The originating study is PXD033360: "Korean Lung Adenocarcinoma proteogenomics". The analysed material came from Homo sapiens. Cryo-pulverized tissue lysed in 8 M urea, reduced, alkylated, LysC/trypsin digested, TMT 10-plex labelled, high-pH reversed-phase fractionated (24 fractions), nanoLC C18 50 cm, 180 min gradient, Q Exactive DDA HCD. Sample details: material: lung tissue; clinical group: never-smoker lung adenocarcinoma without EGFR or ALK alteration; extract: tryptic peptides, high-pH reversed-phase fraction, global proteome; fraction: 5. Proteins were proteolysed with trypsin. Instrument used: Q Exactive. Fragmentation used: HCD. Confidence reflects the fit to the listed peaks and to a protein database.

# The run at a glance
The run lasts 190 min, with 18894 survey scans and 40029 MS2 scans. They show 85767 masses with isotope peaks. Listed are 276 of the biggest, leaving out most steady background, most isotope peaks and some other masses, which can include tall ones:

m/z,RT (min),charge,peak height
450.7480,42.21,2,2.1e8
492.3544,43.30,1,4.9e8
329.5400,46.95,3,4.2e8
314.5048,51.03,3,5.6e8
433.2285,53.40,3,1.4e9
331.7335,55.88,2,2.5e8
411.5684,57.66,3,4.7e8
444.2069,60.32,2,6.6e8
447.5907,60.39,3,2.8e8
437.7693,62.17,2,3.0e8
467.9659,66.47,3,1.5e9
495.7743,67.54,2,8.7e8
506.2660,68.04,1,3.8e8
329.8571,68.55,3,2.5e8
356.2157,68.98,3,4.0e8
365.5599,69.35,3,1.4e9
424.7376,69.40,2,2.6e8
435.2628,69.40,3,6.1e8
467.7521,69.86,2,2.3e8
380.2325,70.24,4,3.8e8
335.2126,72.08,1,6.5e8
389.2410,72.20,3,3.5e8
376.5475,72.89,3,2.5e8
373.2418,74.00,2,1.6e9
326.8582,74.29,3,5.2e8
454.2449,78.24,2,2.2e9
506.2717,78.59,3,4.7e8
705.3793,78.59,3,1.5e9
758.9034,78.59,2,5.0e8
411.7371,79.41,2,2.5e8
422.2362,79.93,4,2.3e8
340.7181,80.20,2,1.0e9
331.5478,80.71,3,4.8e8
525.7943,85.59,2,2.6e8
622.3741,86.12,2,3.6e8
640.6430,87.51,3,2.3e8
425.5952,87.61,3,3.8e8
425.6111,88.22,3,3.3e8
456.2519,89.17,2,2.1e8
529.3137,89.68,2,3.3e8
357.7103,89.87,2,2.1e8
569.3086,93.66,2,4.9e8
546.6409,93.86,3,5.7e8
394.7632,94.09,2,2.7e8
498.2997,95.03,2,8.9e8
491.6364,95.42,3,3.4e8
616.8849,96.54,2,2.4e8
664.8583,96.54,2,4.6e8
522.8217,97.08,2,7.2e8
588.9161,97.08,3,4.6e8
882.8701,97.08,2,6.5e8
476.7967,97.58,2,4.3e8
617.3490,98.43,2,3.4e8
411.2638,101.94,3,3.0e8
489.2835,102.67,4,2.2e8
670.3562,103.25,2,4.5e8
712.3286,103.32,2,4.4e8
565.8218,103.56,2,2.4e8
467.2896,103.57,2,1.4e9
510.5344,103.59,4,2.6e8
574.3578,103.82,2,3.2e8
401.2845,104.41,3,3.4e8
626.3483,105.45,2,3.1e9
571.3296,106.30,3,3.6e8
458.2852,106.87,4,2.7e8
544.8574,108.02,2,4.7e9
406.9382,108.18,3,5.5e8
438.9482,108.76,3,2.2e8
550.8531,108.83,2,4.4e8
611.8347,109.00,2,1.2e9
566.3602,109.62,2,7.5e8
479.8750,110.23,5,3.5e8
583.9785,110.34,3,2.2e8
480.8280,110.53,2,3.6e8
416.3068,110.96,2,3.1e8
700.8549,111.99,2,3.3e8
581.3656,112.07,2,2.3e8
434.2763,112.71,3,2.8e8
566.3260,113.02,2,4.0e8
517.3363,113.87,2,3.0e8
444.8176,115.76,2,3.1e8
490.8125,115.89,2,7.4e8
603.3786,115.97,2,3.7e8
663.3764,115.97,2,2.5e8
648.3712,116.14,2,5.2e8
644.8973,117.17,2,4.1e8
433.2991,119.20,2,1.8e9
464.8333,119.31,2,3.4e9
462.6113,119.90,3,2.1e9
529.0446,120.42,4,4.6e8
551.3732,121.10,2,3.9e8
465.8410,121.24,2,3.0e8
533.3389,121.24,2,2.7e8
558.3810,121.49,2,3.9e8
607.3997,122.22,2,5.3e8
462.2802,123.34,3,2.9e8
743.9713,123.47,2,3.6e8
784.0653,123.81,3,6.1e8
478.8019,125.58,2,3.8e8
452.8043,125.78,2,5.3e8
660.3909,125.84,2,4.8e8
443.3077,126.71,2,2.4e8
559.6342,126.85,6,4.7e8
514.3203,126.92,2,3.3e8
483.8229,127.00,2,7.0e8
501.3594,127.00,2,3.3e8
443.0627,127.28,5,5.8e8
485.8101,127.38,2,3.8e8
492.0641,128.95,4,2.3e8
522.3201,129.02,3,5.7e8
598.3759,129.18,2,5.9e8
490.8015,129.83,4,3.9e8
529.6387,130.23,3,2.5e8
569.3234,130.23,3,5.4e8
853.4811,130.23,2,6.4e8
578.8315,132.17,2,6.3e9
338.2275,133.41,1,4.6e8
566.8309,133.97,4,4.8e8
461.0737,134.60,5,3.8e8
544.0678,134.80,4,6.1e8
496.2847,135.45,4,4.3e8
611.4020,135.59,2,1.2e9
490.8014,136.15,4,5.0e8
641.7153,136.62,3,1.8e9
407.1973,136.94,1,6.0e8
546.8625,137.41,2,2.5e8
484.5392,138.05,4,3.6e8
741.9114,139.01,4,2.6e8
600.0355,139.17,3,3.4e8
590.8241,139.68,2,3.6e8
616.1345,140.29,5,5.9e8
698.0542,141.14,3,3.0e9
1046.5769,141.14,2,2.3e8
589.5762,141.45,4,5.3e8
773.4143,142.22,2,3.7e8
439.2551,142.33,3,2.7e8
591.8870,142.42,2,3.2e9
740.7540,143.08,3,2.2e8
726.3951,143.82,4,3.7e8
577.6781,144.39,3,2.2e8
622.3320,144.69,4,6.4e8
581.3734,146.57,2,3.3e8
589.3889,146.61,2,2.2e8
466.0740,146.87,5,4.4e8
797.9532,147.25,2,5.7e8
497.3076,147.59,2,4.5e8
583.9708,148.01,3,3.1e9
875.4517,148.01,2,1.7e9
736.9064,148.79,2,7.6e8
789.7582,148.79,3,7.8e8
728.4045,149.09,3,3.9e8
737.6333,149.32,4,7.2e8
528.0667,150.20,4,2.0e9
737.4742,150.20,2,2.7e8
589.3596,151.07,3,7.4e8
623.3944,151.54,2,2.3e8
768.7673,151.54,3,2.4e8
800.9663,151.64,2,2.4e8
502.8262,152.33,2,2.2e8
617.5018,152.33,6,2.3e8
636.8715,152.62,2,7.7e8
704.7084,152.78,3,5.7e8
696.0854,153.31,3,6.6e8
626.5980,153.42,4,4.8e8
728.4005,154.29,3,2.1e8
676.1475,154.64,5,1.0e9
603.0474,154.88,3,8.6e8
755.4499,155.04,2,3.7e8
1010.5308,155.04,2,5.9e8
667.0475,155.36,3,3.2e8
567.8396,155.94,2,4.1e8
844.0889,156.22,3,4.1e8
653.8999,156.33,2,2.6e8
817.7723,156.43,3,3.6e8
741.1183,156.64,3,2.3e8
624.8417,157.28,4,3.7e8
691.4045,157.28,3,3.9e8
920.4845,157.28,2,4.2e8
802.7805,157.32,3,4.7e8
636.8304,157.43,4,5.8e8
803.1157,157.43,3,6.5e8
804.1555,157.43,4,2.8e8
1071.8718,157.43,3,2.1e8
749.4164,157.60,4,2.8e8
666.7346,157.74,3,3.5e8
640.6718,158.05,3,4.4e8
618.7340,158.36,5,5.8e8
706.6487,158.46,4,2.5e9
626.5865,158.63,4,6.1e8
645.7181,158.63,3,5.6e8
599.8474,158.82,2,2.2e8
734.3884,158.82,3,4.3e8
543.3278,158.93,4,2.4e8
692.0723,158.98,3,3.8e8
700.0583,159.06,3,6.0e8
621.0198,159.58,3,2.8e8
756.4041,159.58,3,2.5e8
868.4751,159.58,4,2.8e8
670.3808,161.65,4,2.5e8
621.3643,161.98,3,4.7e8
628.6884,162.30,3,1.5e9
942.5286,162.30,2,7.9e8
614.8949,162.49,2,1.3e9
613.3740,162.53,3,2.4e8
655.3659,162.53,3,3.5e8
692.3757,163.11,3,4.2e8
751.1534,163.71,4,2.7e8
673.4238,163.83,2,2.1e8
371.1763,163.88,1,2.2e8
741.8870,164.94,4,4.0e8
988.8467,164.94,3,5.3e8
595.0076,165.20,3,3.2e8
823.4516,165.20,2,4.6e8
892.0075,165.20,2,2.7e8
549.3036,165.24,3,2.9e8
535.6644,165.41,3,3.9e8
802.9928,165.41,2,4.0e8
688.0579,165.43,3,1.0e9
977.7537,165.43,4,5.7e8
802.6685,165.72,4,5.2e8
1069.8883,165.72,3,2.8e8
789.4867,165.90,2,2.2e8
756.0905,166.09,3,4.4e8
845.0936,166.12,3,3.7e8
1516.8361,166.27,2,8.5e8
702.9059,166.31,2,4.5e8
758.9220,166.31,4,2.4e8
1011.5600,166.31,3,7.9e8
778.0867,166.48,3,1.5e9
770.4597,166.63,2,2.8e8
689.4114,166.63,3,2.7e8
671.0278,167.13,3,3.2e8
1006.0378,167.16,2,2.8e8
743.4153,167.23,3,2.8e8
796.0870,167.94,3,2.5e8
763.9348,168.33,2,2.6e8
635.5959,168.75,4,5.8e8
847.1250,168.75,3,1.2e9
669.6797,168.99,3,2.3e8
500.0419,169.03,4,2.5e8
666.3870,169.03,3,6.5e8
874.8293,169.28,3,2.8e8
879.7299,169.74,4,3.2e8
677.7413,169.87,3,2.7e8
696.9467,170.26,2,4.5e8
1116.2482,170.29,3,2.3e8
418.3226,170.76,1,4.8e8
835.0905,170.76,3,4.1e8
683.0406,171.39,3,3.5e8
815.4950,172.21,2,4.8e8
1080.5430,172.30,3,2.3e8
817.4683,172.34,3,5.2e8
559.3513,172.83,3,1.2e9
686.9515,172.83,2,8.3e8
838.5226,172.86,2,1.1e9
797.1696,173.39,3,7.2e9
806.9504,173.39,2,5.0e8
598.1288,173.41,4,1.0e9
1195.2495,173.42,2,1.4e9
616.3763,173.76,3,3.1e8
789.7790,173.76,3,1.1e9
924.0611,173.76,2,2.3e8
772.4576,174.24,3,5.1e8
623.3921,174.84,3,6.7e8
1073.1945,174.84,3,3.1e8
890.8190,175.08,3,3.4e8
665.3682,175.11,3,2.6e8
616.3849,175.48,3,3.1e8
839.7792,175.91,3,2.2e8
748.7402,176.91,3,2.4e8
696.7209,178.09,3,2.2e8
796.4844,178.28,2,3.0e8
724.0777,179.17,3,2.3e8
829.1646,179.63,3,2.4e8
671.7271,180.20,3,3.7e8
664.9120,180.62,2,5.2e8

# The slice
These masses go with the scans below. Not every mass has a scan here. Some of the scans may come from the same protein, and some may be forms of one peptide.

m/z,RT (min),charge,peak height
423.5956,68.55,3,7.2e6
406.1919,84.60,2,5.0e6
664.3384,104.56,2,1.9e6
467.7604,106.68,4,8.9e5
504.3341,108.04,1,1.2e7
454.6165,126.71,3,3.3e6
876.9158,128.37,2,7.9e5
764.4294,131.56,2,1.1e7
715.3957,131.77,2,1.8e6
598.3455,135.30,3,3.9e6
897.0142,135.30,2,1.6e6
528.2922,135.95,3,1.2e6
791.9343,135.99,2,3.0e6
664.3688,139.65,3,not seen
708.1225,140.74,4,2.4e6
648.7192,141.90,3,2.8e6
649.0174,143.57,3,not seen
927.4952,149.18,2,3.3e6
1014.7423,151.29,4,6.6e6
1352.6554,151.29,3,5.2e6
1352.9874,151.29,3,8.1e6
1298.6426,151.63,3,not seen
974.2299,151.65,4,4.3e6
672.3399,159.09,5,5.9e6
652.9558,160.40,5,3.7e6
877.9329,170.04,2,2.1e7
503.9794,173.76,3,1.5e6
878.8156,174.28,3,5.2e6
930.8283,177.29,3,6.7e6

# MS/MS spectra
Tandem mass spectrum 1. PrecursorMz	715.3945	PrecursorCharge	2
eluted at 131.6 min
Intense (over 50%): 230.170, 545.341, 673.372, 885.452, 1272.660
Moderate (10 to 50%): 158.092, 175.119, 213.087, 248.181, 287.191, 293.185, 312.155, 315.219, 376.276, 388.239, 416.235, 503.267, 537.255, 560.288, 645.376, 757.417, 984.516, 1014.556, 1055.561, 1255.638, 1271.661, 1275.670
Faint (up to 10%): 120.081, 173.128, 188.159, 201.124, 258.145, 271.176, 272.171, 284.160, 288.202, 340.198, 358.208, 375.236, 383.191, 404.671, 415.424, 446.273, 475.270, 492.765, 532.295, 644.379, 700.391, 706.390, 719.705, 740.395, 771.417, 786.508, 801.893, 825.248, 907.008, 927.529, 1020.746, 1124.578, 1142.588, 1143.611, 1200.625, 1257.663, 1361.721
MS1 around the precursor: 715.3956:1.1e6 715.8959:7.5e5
Ions assigned:
m/z 175.119: y1 +R
m/z 288.202: y2 +L
m/z 375.236: y3 +S
m/z 446.273: y4 +A
m/z 545.341: y5 +V
m/z 757.417: y7 +PD
m/z 927.529: y9 +GL
m/z 1014.556: y10 +S
m/z 1143.611: y11 +E
m/z 287.191: b1 +[TMT6plex]-G
m/z 416.235: b2 +E
m/z 503.267: b3 +S
m/z 560.288: b4 +G
m/z 673.372: b5 +L
m/z 885.452: b7 +PD
m/z 984.516: b8 +V
m/z 1055.561: b9 +A
m/z 1142.588: b10 +S
m/z 158.092: y1-NH3
m/z 271.176: y2-NH3
m/z 358.208: y3-NH3
m/z 740.395: y7-NH3
m/z 1124.578: b10-H2O
m/z 388.239: a2
m/z 475.270: a3
m/z 532.295: a4
m/z 645.376: a5
m/z 706.390: prec-H2O^2
m/z 173.128: internal SL-CO
m/z 201.124: internal SL
m/z 213.087: internal PD
m/z 258.145: internal SGL
m/z 312.155: internal PDV
m/z 383.191: internal GLPD
m/z 230.170: whole tag
Likeliest peptide: [TMT6plex]-GESGLPDVASLR (0.99)
Source protein: Pulmonary surfactant-associated protein D (SFTPD, P35247)

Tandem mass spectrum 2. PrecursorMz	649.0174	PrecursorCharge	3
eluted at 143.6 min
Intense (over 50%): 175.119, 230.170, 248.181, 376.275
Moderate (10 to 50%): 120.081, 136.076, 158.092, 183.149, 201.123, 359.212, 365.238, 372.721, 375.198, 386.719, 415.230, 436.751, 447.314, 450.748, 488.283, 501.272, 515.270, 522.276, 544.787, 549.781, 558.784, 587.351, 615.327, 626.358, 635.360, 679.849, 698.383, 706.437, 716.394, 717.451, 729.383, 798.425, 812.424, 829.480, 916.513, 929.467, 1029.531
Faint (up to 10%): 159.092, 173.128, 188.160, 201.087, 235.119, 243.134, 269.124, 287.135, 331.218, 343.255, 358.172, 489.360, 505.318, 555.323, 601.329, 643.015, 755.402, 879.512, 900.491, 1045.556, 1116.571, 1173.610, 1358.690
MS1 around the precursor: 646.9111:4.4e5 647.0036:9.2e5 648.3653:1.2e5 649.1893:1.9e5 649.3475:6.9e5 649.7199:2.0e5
Ions assigned:
m/z 175.119: y1 +R
m/z 375.198: y3 +AE
m/z 488.283: y4 +L
m/z 587.351: y5 +V
m/z 716.394: y6 +E
m/z 829.480: y7 +L
m/z 916.513: y8 +S
m/z 1045.556: y9 +E
m/z 1173.610: y11 +GA
m/z 386.719: b4^2
m/z 415.230: b5^2 +G
m/z 900.491: b6 +A
m/z 450.748: b6^2
m/z 1029.531: b7 +E
m/z 515.270: b7^2
m/z 1116.571: b8 +S
m/z 558.784: b8^2
m/z 615.327: b9^2 +L
m/z 1358.690: b10 +E
m/z 679.849: b10^2
m/z 729.383: b11^2 +V
m/z 158.092: y1-NH3
m/z 287.135: y2-NH3
m/z 358.172: y3-NH3
m/z 698.383: y6-H2O
m/z 555.323: b2-NH3
m/z 626.358: b3-NH3
m/z 755.402: b4-NH3
m/z 812.424: b5-NH3
m/z 549.781: b8-H2O^2
m/z 643.015: prec-H2O^3
m/z 173.128: internal SL-CO
m/z 201.087: internal AE
m/z 201.123: internal SL
m/z 243.134: internal LE
m/z 159.092: Imm-W
m/z 230.170: whole tag
Likeliest peptide: [TMT6plex]-RWAEGAESLEVLAER (0.99)
Source protein: [F-actin]-monooxygenase MICAL1 (MICAL1, Q8TDZ2)

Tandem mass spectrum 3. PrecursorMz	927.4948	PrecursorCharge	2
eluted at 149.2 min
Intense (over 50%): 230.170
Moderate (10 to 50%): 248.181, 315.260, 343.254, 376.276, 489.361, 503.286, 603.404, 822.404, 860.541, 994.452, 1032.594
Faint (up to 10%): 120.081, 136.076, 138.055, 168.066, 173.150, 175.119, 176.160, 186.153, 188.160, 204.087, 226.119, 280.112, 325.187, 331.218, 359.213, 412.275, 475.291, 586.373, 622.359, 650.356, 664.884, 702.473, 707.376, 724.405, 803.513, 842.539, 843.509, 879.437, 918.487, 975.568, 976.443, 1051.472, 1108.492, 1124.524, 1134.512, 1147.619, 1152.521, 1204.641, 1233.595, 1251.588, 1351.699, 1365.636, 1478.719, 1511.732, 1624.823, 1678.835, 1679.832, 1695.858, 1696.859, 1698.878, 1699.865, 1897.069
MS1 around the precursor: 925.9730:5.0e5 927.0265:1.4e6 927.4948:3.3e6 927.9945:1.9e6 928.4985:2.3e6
Ions assigned:
m/z 376.276: y1 +K[TMT6plex]
m/z 489.361: y2 +L
m/z 603.404: y3 +N
m/z 702.473: y4 +V
m/z 803.513: y5 +T
m/z 860.541: y6 +G
m/z 975.568: y7 +D
m/z 1032.594: y8 +G
m/z 1147.619: y9 +D
m/z 1204.641: y10 +G
m/z 1351.699: y11 +F
m/z 1511.732: y12 +C[Carbamidomethyl]
m/z 343.254: b1 +[TMT6plex]-I
m/z 503.286: b2 +C[Carbamidomethyl]
m/z 650.356: b3 +F
m/z 707.376: b4 +G
m/z 822.404: b5 +D
m/z 994.452: b7 +GD
m/z 1051.472: b8 +G
m/z 1152.521: b9 +T
m/z 1251.588: b10 +V
m/z 1365.636: b11 +N
m/z 1478.719: b12 +L
m/z 586.373: y3-NH3
m/z 842.539: y6-H2O
m/z 843.509: y6-NH3
m/z 976.443: b7-H2O
m/z 1134.512: b9-H2O
m/z 315.260: a1
m/z 475.291: a2
m/z 622.359: a3
m/z 1124.524: a9
m/z 918.487: prec-H2O^2
m/z 120.081: Imm-F
m/z 230.170: whole tag
Likeliest peptide: [TMT6plex]-IC[Carbamidomethyl]FGDGDGTVNLK[TMT6plex] (0.99)
Source protein: Lysosomal phospholipase A and acyltransferase (PLA2G15, Q8NCC3)

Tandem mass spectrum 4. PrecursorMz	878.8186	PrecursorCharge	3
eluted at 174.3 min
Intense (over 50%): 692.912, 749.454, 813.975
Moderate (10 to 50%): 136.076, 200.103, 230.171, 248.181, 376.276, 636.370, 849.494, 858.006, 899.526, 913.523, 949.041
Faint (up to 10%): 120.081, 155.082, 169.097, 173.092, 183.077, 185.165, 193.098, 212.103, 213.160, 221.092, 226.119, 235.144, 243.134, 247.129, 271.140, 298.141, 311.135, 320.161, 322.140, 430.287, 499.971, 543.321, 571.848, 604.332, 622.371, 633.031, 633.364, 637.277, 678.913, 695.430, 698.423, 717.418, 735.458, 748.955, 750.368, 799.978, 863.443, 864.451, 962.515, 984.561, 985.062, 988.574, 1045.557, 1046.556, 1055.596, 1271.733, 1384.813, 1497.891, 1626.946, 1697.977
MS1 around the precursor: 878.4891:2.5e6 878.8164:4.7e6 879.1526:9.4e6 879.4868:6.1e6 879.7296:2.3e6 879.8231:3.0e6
Ions assigned: none made
Likeliest peptide: unknown

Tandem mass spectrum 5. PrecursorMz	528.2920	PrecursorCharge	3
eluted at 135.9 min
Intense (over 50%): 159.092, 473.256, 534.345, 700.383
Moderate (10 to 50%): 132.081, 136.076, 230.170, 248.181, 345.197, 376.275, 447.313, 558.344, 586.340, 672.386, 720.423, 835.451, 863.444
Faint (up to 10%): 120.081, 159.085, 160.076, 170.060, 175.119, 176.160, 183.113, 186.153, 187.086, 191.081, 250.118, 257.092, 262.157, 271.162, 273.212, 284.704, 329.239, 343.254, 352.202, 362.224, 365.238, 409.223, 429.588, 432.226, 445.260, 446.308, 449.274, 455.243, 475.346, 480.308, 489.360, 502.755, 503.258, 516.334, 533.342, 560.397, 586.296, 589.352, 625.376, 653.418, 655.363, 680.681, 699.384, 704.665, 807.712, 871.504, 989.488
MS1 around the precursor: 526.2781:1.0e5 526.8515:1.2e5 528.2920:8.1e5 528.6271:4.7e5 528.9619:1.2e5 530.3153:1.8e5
Ions assigned:
m/z 376.275: y1 +K[TMT6plex]
m/z 447.313: y2 +A
m/z 534.345: y3 +S
m/z 720.423: y4 +W
m/z 345.197: b1 +[TMT6plex]-D
m/z 473.256: b2 +Q
m/z 586.340: b3 +L
m/z 700.383: b4 +N
m/z 863.444: b5 +Y
m/z 516.334: y3-H2O
m/z 352.202: y4-NH3^2
m/z 455.243: b2-H2O
m/z 445.260: a2
m/z 558.344: a3
m/z 672.386: a4
m/z 835.451: a5
m/z 136.076: Imm-Y
m/z 159.092: Imm-W
m/z 230.170: whole tag
Likeliest peptide: [TMT6plex]-DQLNYWSAK[TMT6plex] (0.99)
Source protein: [F-actin]-monooxygenase MICAL1 (MICAL1, Q8TDZ2)

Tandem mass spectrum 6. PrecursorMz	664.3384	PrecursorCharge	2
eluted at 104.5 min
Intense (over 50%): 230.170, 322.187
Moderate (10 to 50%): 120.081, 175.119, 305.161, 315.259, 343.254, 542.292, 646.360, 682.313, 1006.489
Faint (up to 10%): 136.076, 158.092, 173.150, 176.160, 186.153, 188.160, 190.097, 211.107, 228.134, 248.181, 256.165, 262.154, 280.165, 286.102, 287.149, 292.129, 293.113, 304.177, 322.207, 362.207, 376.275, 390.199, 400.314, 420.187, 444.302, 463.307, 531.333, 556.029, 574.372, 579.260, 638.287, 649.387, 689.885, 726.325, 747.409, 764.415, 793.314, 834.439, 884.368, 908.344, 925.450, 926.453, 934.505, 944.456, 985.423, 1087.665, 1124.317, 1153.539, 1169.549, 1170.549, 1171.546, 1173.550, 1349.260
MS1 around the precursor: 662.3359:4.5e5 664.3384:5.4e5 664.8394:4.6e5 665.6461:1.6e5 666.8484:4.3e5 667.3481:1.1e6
Ions assigned:
m/z 175.119: y1 +R
m/z 322.187: y2 +F
m/z 682.313: y6
m/z 884.368: y8 +SD
m/z 985.423: y9 +T
m/z 343.254: b1 +[TMT6plex]-I
m/z 444.302: b2 +T
m/z 531.333: b3 +S
m/z 646.360: b4 +D
m/z 747.409: b5 +T
m/z 834.439: b6 +S
m/z 1006.489: b8 +GD
m/z 158.092: y1-NH3
m/z 304.177: y2-H2O
m/z 305.161: y2-NH3
m/z 420.187: y3-NH3
m/z 315.259: a1
m/z 120.081: Imm-F
m/z 230.170: whole tag
Likeliest peptide: [TMT6plex]-ITSDTSGDFR (0.99)
Source protein: Annexin A1 (ANXA1, P04083)

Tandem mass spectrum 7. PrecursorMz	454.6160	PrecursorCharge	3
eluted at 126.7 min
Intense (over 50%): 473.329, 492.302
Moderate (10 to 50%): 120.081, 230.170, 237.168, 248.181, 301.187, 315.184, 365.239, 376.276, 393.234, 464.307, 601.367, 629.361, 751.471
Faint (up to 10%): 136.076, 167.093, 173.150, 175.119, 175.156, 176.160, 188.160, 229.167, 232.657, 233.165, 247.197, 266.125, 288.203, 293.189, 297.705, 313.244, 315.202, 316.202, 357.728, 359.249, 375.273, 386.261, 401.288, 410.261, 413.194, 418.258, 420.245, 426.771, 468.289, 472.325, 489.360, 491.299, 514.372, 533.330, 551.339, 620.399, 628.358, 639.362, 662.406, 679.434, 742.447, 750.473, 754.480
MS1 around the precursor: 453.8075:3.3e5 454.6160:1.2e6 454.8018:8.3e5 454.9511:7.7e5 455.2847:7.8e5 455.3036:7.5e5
Ions assigned:
m/z 376.276: y1 +K[TMT6plex]
m/z 473.329: y2 +P
m/z 237.168: y2^2
m/z 620.399: y3 +F
m/z 393.234: b1 +[TMT6plex]-Y
m/z 492.302: b2 +V
m/z 629.361: b3 +H
m/z 315.184: b3^2
m/z 742.447: b4 +L
m/z 359.249: y1-NH3
m/z 365.239: a1
m/z 464.307: a2
m/z 601.367: a3
m/z 120.081: Imm-F
m/z 136.076: Imm-Y
m/z 230.170: whole tag
Likeliest peptide: [TMT6plex]-YVHLFPK[TMT6plex] (0.98)
Source protein: U5 small nuclear ribonucleoprotein 200 kDa helicase (SNRNP200, O75643)

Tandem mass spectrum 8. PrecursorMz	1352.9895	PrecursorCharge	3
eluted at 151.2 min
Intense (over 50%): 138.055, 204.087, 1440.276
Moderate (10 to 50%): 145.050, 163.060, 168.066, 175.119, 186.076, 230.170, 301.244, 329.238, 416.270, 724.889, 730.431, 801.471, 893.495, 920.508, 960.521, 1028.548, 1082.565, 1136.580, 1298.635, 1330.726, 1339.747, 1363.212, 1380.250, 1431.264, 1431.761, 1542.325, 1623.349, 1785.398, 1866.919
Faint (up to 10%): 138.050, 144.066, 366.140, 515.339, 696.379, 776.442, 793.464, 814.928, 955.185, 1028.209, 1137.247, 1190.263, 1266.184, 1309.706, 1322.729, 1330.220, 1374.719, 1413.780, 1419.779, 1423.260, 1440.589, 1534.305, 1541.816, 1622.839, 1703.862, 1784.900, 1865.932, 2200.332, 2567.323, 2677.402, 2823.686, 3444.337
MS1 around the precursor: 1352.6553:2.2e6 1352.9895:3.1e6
Ions assigned:
m/z 175.119: y1 +R
m/z 793.464: y6
m/z 696.379: y11^2
m/z 724.889: y12^2 +G
m/z 329.238: b1 +[TMT6plex]-V
m/z 416.270: b2 +S
m/z 515.339: b3 +V
m/z 730.431: b5 +NT
m/z 801.471: b6 +A
m/z 776.442: y6-NH3
m/z 1374.719: y11-NH3
m/z 301.244: a1
m/z 138.055: ox HexNAc fragment
m/z 144.066: ox HexNAc fragment
m/z 168.066: ox HexNAc-2H2O
m/z 186.076: ox HexNAc-H2O
m/z 204.087: ox HexNAc
m/z 366.140: ox HexHexNAc
m/z 960.521: Y1^3
m/z 1028.209: Y2^3
m/z 1190.263: Y5^3
m/z 1440.276: Y1^2
m/z 1541.816: Y2^2
m/z 1622.839: Y3^2
m/z 1703.862: Y4^2
m/z 1784.900: Y5^2
m/z 230.170: whole tag
m/z 1028.548: Y2^3 isotope
m/z 1542.325: Y2^2 isotope
m/z 1623.349: Y3^2 isotope
m/z 1785.398: Y5^2 isotope
Likeliest peptide: [TMT6plex]-VSVNTAN[Glycan:HexNAc2Hex6]VTLGPQLMEVTVYRR selected as M+2 (0.90)
Source protein: Transmembrane glycoprotein NMB (GPNMB, Q14956)

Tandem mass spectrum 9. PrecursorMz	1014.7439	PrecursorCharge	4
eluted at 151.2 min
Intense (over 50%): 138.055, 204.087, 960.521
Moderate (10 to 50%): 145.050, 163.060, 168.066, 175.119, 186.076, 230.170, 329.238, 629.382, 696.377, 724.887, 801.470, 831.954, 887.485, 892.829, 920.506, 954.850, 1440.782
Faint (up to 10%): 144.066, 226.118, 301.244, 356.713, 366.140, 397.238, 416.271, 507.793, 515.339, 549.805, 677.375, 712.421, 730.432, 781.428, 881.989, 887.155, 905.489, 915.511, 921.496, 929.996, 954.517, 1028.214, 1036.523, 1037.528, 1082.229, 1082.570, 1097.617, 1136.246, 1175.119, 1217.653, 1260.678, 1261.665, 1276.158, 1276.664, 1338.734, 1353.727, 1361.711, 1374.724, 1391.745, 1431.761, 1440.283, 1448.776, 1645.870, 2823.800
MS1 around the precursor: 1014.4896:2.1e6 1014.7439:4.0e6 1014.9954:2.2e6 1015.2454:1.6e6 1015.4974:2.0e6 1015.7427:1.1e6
Ions assigned:
m/z 175.119: y1 +R
m/z 397.238: y6^2
m/z 1391.745: y11
m/z 696.377: y11^2
m/z 1448.776: y12 +G
m/z 724.887: y12^2
m/z 781.428: y13^2 +L
m/z 831.954: y14^2 +T
m/z 329.238: b1 +[TMT6plex]-V
m/z 416.271: b2 +S
m/z 515.339: b3 +V
m/z 629.382: b4 +N
m/z 730.432: b5 +T
m/z 801.470: b6 +A
m/z 915.511: b7 +N
m/z 677.375: y5-NH3
m/z 905.489: y7-NH3
m/z 1036.523: y8-NH3
m/z 1374.724: y11-NH3
m/z 1645.870: y14-NH3
m/z 929.996: y16-NH3^2
m/z 712.421: b5-H2O
m/z 1097.617: b9-H2O
m/z 301.244: a1
m/z 138.055: ox HexNAc fragment
m/z 144.066: ox HexNAc fragment
m/z 168.066: ox HexNAc-2H2O
m/z 186.076: ox HexNAc-H2O
m/z 204.087: ox HexNAc
m/z 366.140: ox HexHexNAc
m/z 892.829: Y0^3
m/z 960.521: Y1^3
m/z 1028.214: Y2^3
m/z 1082.229: Y3^3
m/z 1136.246: Y4^3
m/z 1338.734: Y0^2
m/z 1440.283: Y1^2
m/z 226.118: internal PQ
m/z 230.170: whole tag
m/z 1037.528: y8-NH3 isotope
m/z 1082.570: Y3^3 isotope
m/z 1440.782: Y1^2 isotope
Likeliest peptide: [TMT6plex]-VSVNTAN[Glycan:HexNAc2Hex6]VTLGPQLMEVTVYRR selected as M+1 (0.90)
Source protein: Transmembrane glycoprotein NMB (GPNMB, Q14956)

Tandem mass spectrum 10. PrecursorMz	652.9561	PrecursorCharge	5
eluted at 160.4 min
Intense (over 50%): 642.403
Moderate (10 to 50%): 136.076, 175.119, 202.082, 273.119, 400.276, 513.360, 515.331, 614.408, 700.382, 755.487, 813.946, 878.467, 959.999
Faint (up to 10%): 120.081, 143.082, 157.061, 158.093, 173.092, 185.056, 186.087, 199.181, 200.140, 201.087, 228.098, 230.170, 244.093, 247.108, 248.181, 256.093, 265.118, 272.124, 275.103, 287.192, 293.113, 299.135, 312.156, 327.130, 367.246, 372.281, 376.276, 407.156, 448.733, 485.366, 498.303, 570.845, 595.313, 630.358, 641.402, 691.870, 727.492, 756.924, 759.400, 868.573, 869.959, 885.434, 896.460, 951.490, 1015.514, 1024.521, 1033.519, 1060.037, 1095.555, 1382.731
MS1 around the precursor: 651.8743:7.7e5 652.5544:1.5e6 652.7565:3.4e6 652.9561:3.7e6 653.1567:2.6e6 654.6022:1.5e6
Ions assigned:
m/z 175.119: y1 +R
m/z 515.331: y4 +NLL
m/z 630.358: y5 +D
m/z 759.400: y6 +E
m/z 896.460: y7 +H
m/z 448.733: y7^2
m/z 1033.519: y8 +H
m/z 595.313: y9^2 +R
m/z 700.382: y11^2 +PI
m/z 756.924: y12^2 +I
m/z 813.946: y13^2 +N
m/z 878.467: y14^2 +E
m/z 959.999: y15^2 +Y
m/z 1024.521: y16^2 +E
m/z 1060.037: y17^2 +A
m/z 1095.555: y18^2 +A
m/z 287.192: b1 +[TMT6plex]-G
m/z 400.276: b2 +L
m/z 513.360: b3 +I
m/z 642.403: b4 +E
m/z 755.487: b5 +I
m/z 868.573: b6 +I
m/z 158.093: y1-NH3
m/z 498.303: y4-NH3
m/z 1015.514: y8-H2O
m/z 1382.731: y11-NH3
m/z 691.870: y11-NH3^2
m/z 869.959: y14-NH3^2
m/z 951.490: y15-NH3^2
m/z 372.281: a2
m/z 485.366: a3
m/z 614.408: a4
m/z 727.492: a5
m/z 143.082: internal AA
m/z 173.092: internal AE-CO
m/z 186.087: internal NA
m/z 201.087: internal AE
m/z 202.082: internal SN
m/z 244.093: internal EN
m/z 265.118: internal EY-CO
m/z 272.124: internal AAE
m/z 273.119: internal SNA
m/z 275.103: internal EY-H2O
m/z 293.113: internal EY
m/z 367.246: internal PIR
m/z 407.156: internal YEN
m/z 136.076: Imm-Y
m/z 230.170: whole tag
Likeliest peptide: [TMT6plex]-GLIEIISNAAEYENIPIRHHEDNLLR selected as M+2 (0.99)
Source protein: U5 small nuclear ribonucleoprotein 200 kDa helicase (SNRNP200, O75643)

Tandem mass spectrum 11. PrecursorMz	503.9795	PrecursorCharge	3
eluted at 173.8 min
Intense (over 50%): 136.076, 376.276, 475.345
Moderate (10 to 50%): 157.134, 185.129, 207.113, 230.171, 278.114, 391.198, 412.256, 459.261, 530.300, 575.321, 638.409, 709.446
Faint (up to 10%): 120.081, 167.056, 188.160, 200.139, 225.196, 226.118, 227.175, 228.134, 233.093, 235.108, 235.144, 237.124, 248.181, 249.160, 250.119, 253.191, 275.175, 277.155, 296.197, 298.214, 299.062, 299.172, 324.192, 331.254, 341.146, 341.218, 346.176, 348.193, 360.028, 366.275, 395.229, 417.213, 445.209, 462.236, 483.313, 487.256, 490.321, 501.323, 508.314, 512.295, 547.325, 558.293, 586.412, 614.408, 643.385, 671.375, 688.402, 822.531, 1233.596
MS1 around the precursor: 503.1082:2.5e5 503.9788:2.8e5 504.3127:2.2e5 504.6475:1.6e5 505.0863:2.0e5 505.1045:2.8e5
Ions assigned:
m/z 376.276: y1 +K[TMT6plex]
m/z 475.345: y2 +V
m/z 638.409: y3 +Y
m/z 709.446: y4 +A
m/z 822.531: y5 +L
m/z 185.129: b2 +LA
m/z 298.214: b3 +L
m/z 575.321: b5 +YN
m/z 688.402: b6 +L
m/z 558.293: b5-NH3
m/z 671.375: b6-NH3
m/z 157.134: a2
m/z 547.325: a5
m/z 200.139: internal NL-CO
m/z 207.113: internal AY-CO
m/z 227.175: internal LL
m/z 228.134: internal NL
m/z 235.108: internal AY
m/z 249.160: internal LY-CO
m/z 250.119: internal YN-CO
m/z 277.155: internal LY
m/z 278.114: internal YN
m/z 341.218: internal NLL
m/z 348.193: internal ALY
m/z 391.198: internal LYN
m/z 412.256: internal NLLA
m/z 462.236: internal ALYN
m/z 136.076: Imm-Y
m/z 230.171: whole tag
Likeliest peptide: LALYNLLAYVK[TMT6plex] (0.98)
Source protein: Interferon-induced protein with tetratricopeptide repeats 5 (IFIT5, Q13325)

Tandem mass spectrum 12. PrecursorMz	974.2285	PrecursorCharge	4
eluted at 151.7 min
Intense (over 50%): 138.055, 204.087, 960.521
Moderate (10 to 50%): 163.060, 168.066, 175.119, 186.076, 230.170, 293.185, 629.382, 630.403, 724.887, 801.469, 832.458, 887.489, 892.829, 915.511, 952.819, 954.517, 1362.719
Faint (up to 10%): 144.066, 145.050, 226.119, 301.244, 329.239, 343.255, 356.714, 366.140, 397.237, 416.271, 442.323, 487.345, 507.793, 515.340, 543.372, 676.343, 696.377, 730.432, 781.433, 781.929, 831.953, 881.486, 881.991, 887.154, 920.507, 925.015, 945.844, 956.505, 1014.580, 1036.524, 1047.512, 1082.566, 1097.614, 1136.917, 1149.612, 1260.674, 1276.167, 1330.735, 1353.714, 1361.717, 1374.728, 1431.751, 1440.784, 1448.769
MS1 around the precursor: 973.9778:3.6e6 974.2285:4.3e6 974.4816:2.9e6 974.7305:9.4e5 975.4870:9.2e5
Ions assigned:
m/z 175.119: y1 +R
m/z 397.237: y6^2
m/z 696.377: y11^2
m/z 1448.769: y12 +G
m/z 724.887: y12^2
m/z 781.433: y13^2 +L
m/z 831.953: y14^2 +T
m/z 881.486: y15^2 +V
m/z 329.239: b1 +[TMT6plex]-V
m/z 416.271: b2 +S
m/z 515.340: b3 +V
m/z 629.382: b4 +N
m/z 730.432: b5 +T
m/z 801.469: b6 +A
m/z 915.511: b7 +N
m/z 1014.580: b8 +V
m/z 1036.524: y8-NH3
m/z 1149.612: y9-NH3
m/z 1374.728: y11-NH3
m/z 1431.751: y12-NH3
m/z 1097.614: b9-H2O
m/z 301.244: a1
m/z 487.345: a3
m/z 138.055: ox HexNAc fragment
m/z 144.066: ox HexNAc fragment
m/z 168.066: ox HexNAc-2H2O
m/z 186.076: ox HexNAc-H2O
m/z 204.087: ox HexNAc
m/z 366.140: ox HexHexNAc
m/z 892.829: Y0^3
m/z 960.521: Y1^3
m/z 226.119: internal PQ
m/z 230.170: whole tag
m/z 781.929: y13^2 isotope
m/z 832.458: y14^2 isotope
m/z 881.991: y15^2 isotope
Likeliest peptide: [TMT6plex]-VSVNTAN[Glycan:HexNAc2Hex5]VTLGPQLMEVTVYRR selected as M+1 (0.90)
Source protein: Transmembrane glycoprotein NMB (GPNMB, Q14956)

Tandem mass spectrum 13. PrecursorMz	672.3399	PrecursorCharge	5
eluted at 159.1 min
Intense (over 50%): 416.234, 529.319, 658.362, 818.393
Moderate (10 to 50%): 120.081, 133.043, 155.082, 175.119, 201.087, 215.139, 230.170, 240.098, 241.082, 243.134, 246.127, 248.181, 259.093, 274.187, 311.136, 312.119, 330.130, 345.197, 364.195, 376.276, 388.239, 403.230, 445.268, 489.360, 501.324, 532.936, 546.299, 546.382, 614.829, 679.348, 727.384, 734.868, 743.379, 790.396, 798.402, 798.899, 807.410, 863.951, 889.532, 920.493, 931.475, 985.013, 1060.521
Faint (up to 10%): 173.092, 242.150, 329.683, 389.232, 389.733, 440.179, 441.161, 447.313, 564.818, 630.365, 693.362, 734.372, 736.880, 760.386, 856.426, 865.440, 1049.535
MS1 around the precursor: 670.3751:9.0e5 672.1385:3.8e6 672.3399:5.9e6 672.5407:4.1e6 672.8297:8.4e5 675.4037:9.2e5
Ions assigned:
m/z 175.119: y1 +R
m/z 274.187: y2 +V
m/z 403.230: y3 +E
m/z 889.532: y5 +K[TMT6plex]E
m/z 445.268: y5^2
m/z 546.299: y7^2 +SD
m/z 614.829: y8^2 +H
m/z 679.348: y9^2 +E
m/z 743.379: y10^2 +Q
m/z 807.410: y11^2 +Q
m/z 863.951: y12^2 +I
m/z 920.493: y13^2 +I
m/z 985.013: y14^2 +E
m/z 1049.535: y15^2 +E
m/z 345.197: b1 +[TMT6plex]-D
m/z 416.234: b2 +A
m/z 529.319: b3 +L
m/z 658.362: b4 +E
m/z 818.393: b5 +C[Carbamidomethyl]
m/z 931.475: b6 +L
m/z 1060.521: b7 +E
m/z 734.372: y10-H2O^2
m/z 734.868: y10-NH3^2
m/z 798.402: y11-H2O^2
m/z 798.899: y11-NH3^2
m/z 388.239: a2
m/z 501.324: a3
m/z 630.365: a4
m/z 790.396: a5
m/z 173.092: internal AE-CO
m/z 201.087: internal AE
m/z 215.139: internal LE-CO
m/z 241.082: internal EE-H2O
m/z 242.150: internal IQ
m/z 243.134: internal LE
m/z 259.093: internal EE
m/z 312.119: internal AEE-H2O
m/z 330.130: internal AEE
m/z 133.043: Imm-C(cam)
m/z 230.170: whole tag
Likeliest peptide: [TMT6plex]-DALEC[Carbamidomethyl]LEQAEEIIQQEHSDK[TMT6plex]EEVR selected as M+1 (0.99)
Source protein: Interferon-induced protein with tetratricopeptide repeats 5 (IFIT5, Q13325)

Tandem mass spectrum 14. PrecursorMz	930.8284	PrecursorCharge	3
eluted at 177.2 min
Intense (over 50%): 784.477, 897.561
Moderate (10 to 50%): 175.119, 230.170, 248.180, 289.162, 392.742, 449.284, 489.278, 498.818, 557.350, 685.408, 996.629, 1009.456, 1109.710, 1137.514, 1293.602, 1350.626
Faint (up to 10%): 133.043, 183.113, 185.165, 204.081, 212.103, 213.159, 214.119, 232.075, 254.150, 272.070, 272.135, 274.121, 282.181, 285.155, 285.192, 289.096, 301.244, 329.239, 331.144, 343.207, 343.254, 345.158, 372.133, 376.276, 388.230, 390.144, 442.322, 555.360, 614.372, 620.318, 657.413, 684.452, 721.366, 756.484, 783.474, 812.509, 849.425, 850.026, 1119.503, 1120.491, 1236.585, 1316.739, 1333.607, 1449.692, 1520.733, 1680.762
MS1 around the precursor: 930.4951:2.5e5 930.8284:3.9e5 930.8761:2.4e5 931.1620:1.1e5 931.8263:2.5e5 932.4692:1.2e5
Ions assigned: none made
Likeliest peptide: not identified

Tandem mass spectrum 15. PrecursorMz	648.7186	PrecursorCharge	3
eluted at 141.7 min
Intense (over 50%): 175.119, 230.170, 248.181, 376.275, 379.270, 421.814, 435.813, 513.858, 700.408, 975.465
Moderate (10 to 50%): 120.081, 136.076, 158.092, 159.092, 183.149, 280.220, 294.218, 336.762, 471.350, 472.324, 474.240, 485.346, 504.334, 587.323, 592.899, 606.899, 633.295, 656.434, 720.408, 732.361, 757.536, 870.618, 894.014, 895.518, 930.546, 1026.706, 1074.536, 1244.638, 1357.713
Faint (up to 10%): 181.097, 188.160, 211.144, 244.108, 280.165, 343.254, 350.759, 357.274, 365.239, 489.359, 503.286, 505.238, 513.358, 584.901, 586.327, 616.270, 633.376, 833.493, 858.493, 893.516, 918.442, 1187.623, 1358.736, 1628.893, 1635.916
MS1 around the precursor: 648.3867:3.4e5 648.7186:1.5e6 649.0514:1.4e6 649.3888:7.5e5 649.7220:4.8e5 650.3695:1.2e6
Ions assigned:
m/z 175.119: y1 +R
m/z 505.238: y4 +NTD
m/z 633.295: y5 +Q
m/z 732.361: y6 +V
m/z 918.442: y7 +W
m/z 975.465: y8 +G
m/z 1074.536: y9 +V
m/z 1187.623: y10 +L
m/z 1244.638: y11 +G
m/z 1357.713: y12 +L
m/z 294.218: b1^2 +[TMT6plex]-K[TMT6plex]
m/z 350.759: b2^2 +L
m/z 757.536: b3 +G
m/z 379.270: b3^2
m/z 870.618: b4 +L
m/z 435.813: b4^2
m/z 485.346: b5^2 +V
m/z 1026.706: b6 +G
m/z 513.858: b6^2
m/z 606.899: b7^2 +W
m/z 656.434: b8^2 +V
m/z 158.092: y1-NH3
m/z 616.270: y5-NH3
m/z 244.108: internal GW
m/z 159.092: Imm-W
m/z 230.170: whole tag
Likeliest peptide: [TMT6plex]-K[TMT6plex]LGLVGWVQNTDR (0.99)
Source protein: Acylphosphatase-1 (ACYP1, P07311)

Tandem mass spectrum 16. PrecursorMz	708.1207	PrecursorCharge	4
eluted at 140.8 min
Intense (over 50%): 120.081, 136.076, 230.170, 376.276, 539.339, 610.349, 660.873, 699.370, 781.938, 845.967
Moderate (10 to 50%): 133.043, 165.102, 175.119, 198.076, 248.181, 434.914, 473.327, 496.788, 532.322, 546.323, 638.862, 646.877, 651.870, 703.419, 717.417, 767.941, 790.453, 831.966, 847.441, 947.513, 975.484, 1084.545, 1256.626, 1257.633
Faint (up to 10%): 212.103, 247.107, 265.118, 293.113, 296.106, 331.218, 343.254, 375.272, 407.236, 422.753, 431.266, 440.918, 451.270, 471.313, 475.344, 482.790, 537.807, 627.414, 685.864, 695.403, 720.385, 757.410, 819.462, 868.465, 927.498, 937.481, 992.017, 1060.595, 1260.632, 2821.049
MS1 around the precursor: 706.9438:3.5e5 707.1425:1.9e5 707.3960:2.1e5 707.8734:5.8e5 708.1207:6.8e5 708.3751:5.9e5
Ions assigned:
m/z 376.276: y1 +K[TMT6plex]
m/z 539.339: y2 +Y
m/z 699.370: y3 +C[Carbamidomethyl]
m/z 975.484: y5 +EF
m/z 343.254: b1 +[TMT6plex]-L
m/z 471.313: b2 +Q
m/z 627.414: b3 +R
m/z 431.266: b5^2 +PH
m/z 496.788: b6^2 +M
m/z 546.323: b7^2 +V
m/z 610.349: b8^2 +Q
m/z 407.236: b8^3
m/z 660.873: b9^2 +T
m/z 440.918: b9^3
m/z 717.417: b10^2 +L
m/z 781.938: b11^2 +E
m/z 845.967: b12^2 +Q
m/z 927.498: b13^2 +Y
m/z 992.017: b14^2 +E
m/z 422.753: b5-NH3^2
m/z 537.807: b7-NH3^2
m/z 651.870: b9-H2O^2
m/z 265.118: internal YE-CO
m/z 293.113: internal YE
m/z 120.081: Imm-F
m/z 133.043: Imm-C(cam)
m/z 136.076: Imm-Y
m/z 230.170: whole tag
Likeliest peptide: [TMT6plex]-LQRPHMVQTLEQYEFC[Carbamidomethyl]YK[TMT6plex] selected as M+1 (0.99)
Source protein: Receptor-type tyrosine-protein phosphatase alpha (PTPRA, P18433) (or a close relative)

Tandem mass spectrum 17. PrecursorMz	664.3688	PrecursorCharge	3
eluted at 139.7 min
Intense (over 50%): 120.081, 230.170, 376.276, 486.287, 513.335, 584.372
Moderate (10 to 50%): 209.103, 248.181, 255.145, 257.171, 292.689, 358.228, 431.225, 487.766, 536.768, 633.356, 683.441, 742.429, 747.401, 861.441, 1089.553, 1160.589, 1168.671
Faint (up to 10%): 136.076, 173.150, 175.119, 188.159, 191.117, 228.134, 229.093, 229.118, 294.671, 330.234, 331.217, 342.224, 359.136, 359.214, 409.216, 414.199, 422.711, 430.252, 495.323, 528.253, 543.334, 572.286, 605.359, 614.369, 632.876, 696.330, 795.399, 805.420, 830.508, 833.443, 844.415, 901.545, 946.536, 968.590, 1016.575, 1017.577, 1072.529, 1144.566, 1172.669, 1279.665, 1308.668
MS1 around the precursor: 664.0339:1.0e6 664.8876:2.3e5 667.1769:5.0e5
Ions assigned: none made
Likeliest peptide: unassigned

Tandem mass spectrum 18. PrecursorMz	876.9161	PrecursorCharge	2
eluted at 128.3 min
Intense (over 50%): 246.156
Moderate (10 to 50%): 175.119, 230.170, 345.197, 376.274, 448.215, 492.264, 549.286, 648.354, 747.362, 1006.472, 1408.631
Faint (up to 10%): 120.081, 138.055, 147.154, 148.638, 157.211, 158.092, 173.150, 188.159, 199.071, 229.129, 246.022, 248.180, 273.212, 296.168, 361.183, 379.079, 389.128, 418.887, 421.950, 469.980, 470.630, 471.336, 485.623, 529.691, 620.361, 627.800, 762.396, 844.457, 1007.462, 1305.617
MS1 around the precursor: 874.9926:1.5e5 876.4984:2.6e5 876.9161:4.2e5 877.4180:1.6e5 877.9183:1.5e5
Ions assigned:
m/z 175.119: y1 +R
m/z 246.156: y2 +A
m/z 361.183: y3 +D
m/z 448.215: y4 +S
m/z 747.362: y7 +LAD
m/z 1408.631: y13
m/z 345.197: b1 +[TMT6plex]-D
m/z 492.264: b2 +F
m/z 549.286: b3 +G
m/z 648.354: b4 +V
m/z 762.396: b5 +N
m/z 1006.472: b7 +ED
m/z 1305.617: b10 +LAD
m/z 158.092: y1-NH3
m/z 229.129: y2-NH3
m/z 620.361: a4
m/z 389.128: internal ADSD
m/z 120.081: Imm-F
m/z 230.170: whole tag
Likeliest peptide: [TMT6plex]-DFGVNEDLADSDAR (0.99)
Source protein: Annexin A1 (ANXA1, P04083)

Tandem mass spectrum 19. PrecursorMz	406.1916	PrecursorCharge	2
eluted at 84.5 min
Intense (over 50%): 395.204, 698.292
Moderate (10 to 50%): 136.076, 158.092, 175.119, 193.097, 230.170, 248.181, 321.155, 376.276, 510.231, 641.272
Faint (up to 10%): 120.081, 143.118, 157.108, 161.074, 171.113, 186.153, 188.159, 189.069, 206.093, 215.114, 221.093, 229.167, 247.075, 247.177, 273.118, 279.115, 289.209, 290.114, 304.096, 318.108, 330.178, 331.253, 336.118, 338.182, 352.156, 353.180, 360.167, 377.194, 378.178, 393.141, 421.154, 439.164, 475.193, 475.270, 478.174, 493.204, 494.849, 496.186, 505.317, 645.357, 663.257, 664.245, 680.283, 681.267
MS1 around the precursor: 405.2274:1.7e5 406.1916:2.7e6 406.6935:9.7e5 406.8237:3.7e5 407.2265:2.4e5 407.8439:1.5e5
Ions assigned: none made
Likeliest peptide: unknown

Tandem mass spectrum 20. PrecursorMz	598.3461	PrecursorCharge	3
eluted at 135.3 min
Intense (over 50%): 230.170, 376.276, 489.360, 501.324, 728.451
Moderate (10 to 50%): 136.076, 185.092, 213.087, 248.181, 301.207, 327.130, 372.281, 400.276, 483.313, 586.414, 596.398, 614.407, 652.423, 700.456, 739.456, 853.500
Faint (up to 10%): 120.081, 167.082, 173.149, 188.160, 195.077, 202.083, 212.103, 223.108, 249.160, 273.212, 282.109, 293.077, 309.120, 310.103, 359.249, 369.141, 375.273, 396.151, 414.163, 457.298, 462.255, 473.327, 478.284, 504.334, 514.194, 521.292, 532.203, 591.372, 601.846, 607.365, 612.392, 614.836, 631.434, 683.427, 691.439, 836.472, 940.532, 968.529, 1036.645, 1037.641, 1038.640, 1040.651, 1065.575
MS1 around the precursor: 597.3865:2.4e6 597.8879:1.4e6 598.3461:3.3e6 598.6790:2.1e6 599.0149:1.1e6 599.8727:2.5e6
Ions assigned:
m/z 376.276: y1 +K[TMT6plex]
m/z 489.360: y2 +I
m/z 652.423: y3 +Y
m/z 739.456: y4 +S
m/z 853.500: y5 +N
m/z 968.529: y6 +D
m/z 1065.575: y7 +P
m/z 301.207: b1 +[TMT6plex]-A
m/z 400.276: b2 +V
m/z 501.324: b3 +T
m/z 614.407: b4 +L
m/z 728.451: b5 +N
m/z 940.532: b7 +PD
m/z 359.249: y1-NH3
m/z 836.472: y5-NH3
m/z 483.313: b3-H2O
m/z 596.398: b4-H2O
m/z 273.212: a1
m/z 372.281: a2
m/z 473.327: a3
m/z 586.414: a4
m/z 700.456: a5
m/z 185.092: internal PD-CO
m/z 202.083: internal NS
m/z 212.103: internal NP
m/z 213.087: internal PD
m/z 327.130: internal NPD
m/z 414.163: internal PDNS
m/z 136.076: Imm-Y
m/z 230.170: whole tag
Likeliest peptide: [TMT6plex]-AVTLNPDNSYIK[TMT6plex] (0.99)
Source protein: Interferon-induced protein with tetratricopeptide repeats 5 (IFIT5, Q13325)

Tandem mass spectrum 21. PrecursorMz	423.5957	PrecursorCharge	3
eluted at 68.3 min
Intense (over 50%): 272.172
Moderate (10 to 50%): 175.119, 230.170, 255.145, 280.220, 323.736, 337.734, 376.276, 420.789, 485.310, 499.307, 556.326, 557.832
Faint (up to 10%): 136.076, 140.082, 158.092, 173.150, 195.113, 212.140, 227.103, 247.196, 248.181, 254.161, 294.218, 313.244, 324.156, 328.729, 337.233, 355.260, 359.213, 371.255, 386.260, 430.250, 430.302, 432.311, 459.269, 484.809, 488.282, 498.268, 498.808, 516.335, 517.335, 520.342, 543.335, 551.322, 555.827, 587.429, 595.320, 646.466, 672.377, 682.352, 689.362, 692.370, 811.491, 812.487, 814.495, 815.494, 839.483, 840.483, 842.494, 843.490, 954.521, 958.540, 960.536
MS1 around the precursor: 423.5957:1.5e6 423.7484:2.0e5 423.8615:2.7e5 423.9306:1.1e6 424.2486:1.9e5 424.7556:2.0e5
Ions assigned:
m/z 175.119: y1 +R
m/z 272.172: y2 +P
m/z 498.268: y4 +PE
m/z 595.320: y5 +P
m/z 682.352: y6 +S
m/z 587.429: b1 +[TMT6plex]-K[TMT6plex]
m/z 294.218: b1^2
m/z 337.734: b2^2 +S
m/z 386.260: b3^2 +P
m/z 499.307: b5^2 +PE
m/z 158.092: y1-NH3
m/z 254.161: y2-H2O
m/z 255.145: y2-NH3
m/z 328.729: b2-H2O^2
m/z 646.466: a2
m/z 195.113: internal PP
m/z 227.103: internal PE
m/z 324.156: internal PPE
m/z 230.170: whole tag
Likeliest peptide: [TMT6plex]-K[TMT6plex]SPPEPR (0.95)
Source protein: NADH-cytochrome b5 reductase 1 (CYB5R1, Q9UHQ9) (or a close relative)

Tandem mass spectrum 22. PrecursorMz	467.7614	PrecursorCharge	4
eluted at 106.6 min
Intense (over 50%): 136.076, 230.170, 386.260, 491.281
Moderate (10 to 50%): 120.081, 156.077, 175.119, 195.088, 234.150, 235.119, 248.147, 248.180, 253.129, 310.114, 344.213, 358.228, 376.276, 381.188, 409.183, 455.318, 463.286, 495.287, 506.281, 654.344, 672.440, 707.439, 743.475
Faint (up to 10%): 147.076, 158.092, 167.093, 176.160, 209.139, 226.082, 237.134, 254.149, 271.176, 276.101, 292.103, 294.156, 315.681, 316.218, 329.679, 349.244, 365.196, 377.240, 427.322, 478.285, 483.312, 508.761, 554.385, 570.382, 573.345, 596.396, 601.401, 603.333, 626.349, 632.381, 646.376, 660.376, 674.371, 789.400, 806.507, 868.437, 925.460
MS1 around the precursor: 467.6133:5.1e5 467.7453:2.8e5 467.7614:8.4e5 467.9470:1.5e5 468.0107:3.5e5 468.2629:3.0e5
Ions assigned:
m/z 156.077: y1 +H
m/z 253.129: y2 +P
m/z 707.439: y4 +PK[TMT6plex]
m/z 806.507: y5 +V
m/z 344.213: b1 +[TMT6plex]-N
m/z 491.281: b2 +F
m/z 654.344: b3 +Y
m/z 868.437: b5 +VD
m/z 925.460: b6 +G
m/z 235.119: y2-H2O
m/z 316.218: a1
m/z 463.286: a2
m/z 626.349: a3
m/z 294.156: internal GHV
m/z 310.114: internal DGH
m/z 409.183: internal VDGH
m/z 554.385: internal VPK[TMT6plex]
m/z 120.081: Imm-F
m/z 136.076: Imm-Y
m/z 230.170: whole tag
Likeliest peptide: [TMT6plex]-NFYVDGHVPK[TMT6plex]PH (0.99)
Source protein: Ferredoxin-2, mitochondrial (FDX2, Q6P4F2)

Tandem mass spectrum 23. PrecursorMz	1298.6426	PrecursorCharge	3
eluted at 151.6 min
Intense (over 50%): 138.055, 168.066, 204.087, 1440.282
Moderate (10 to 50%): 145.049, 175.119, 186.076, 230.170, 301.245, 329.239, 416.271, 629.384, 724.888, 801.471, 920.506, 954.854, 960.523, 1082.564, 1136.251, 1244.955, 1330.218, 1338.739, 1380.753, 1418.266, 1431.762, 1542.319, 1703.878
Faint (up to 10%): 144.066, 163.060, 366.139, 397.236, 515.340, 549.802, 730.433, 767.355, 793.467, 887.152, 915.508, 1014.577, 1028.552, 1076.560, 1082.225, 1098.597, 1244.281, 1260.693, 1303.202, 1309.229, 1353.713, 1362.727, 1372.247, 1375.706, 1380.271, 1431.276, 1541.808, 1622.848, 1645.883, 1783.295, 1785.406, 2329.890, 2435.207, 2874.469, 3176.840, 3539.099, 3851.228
Ions assigned:
m/z 175.119: y1 +R
m/z 793.467: y6
m/z 397.236: y6^2
m/z 724.888: y12^2
m/z 329.239: b1 +[TMT6plex]-V
m/z 416.271: b2 +S
m/z 515.340: b3 +V
m/z 629.384: b4 +N
m/z 730.433: b5 +T
m/z 801.471: b6 +A
m/z 915.508: b7 +N
m/z 1014.577: b8 +V
m/z 1431.762: y12-NH3
m/z 1645.883: y14-NH3
m/z 1098.597: b9-NH3
m/z 301.245: a1
m/z 138.055: ox HexNAc fragment
m/z 144.066: ox HexNAc fragment
m/z 168.066: ox HexNAc-2H2O
m/z 186.076: ox HexNAc-H2O
m/z 204.087: ox HexNAc
m/z 366.139: ox HexHexNAc
m/z 960.523: Y1^3
m/z 1082.225: Y3^3
m/z 1136.251: Y4^3
m/z 1338.739: Y0^2
m/z 1440.282: Y1^2
m/z 1541.808: Y2^2
m/z 1622.848: Y3^2
m/z 1703.878: Y4^2
m/z 230.170: whole tag
m/z 1082.564: Y3^3 isotope
m/z 1542.319: Y2^2 isotope
Likeliest peptide: [TMT6plex]-VSVNTAN[Glycan:HexNAc2Hex5]VTLGPQLMEVTVYRR selected as M+1 (0.90)
Source protein: Transmembrane glycoprotein NMB (GPNMB, Q14956)

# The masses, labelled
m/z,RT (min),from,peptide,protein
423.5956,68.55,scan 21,[TMT6plex]-K[TMT6plex]SPPEPR,CYB5R1 (or a close relative)
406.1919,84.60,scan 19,unassigned,-
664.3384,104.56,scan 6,[TMT6plex]-ITSDTSGDFR,ANXA1
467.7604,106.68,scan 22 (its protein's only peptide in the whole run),[TMT6plex]-NFYVDGHVPK[TMT6plex]PH,FDX2 (rests on one peptide)
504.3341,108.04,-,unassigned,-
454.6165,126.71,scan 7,[TMT6plex]-YVHLFPK[TMT6plex],SNRNP200
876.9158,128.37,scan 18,[TMT6plex]-DFGVNEDLADSDAR,ANXA1
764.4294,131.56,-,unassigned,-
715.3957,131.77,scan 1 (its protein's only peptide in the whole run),[TMT6plex]-GESGLPDVASLR,SFTPD (rests on one peptide)
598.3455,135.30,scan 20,[TMT6plex]-AVTLNPDNSYIK[TMT6plex],IFIT5
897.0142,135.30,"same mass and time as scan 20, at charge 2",[TMT6plex]-AVTLNPDNSYIK[TMT6plex],IFIT5
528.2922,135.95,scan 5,[TMT6plex]-DQLNYWSAK[TMT6plex],MICAL1
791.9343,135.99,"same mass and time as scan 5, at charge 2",[TMT6plex]-DQLNYWSAK[TMT6plex],MICAL1
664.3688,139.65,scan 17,unassigned,-
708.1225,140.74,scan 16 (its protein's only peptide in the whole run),[TMT6plex]-LQRPHMVQTLEQYEFC[Carbamidomethyl]YK[TMT6plex] selected as M+1,PTPRA (or a close relative) (rests on one peptide)
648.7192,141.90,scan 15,[TMT6plex]-K[TMT6plex]LGLVGWVQNTDR,ACYP1
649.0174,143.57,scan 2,[TMT6plex]-RWAEGAESLEVLAER,MICAL1
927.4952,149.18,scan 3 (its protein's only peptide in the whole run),[TMT6plex]-IC[Carbamidomethyl]FGDGDGTVNLK[TMT6plex],PLA2G15 (rests on one peptide)
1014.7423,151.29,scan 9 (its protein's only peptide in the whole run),[TMT6plex]-VSVNTAN[Glycan:HexNAc2Hex6]VTLGPQLMEVTVYRR selected as M+1,GPNMB (rests on one peptide)
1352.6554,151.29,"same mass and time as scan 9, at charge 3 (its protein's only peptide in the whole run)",[TMT6plex]-VSVNTAN[Glycan:HexNAc2Hex6]VTLGPQLMEVTVYRR selected as M+1,GPNMB (rests on one peptide)
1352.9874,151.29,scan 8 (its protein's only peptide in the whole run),[TMT6plex]-VSVNTAN[Glycan:HexNAc2Hex6]VTLGPQLMEVTVYRR selected as M+2,GPNMB (rests on one peptide)
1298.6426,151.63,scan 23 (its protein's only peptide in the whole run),[TMT6plex]-VSVNTAN[Glycan:HexNAc2Hex5]VTLGPQLMEVTVYRR selected as M+1,GPNMB (rests on one peptide)
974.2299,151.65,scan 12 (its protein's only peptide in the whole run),[TMT6plex]-VSVNTAN[Glycan:HexNAc2Hex5]VTLGPQLMEVTVYRR selected as M+1,GPNMB (rests on one peptide)
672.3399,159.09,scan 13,[TMT6plex]-DALEC[Carbamidomethyl]LEQAEEIIQQEHSDK[TMT6plex]EEVR selected as M+1,IFIT5
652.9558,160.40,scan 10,[TMT6plex]-GLIEIISNAAEYENIPIRHHEDNLLR selected as M+2,SNRNP200
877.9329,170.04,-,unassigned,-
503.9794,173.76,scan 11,LALYNLLAYVK[TMT6plex],IFIT5
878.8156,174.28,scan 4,unassigned,-
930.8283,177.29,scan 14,unassigned,-

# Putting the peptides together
- Scans 2 and 5: 2 peptides of [F-actin]-monooxygenase MICAL1 (MICAL1, Q8TDZ2). These scans cover residues 53-61 and 422-436 of its 1067 residues.
- Scans 6 and 18: 2 peptides of Annexin A1 (ANXA1, P04083). These scans cover residues 168-177 and 191-204 of its 346 residues.
- Scans 7 and 10: 2 peptides of U5 small nuclear ribonucleoprotein 200 kDa helicase (SNRNP200, O75643). These scans cover residues 1177-1183 and 1844-1869 of its 2136 residues.
- Scans 11, 13 and 20: 3 peptides of Interferon-induced protein with tetratricopeptide repeats 5 (IFIT5, Q13325). These scans cover residues 51-61, 69-92 and 207-218 of its 482 residues.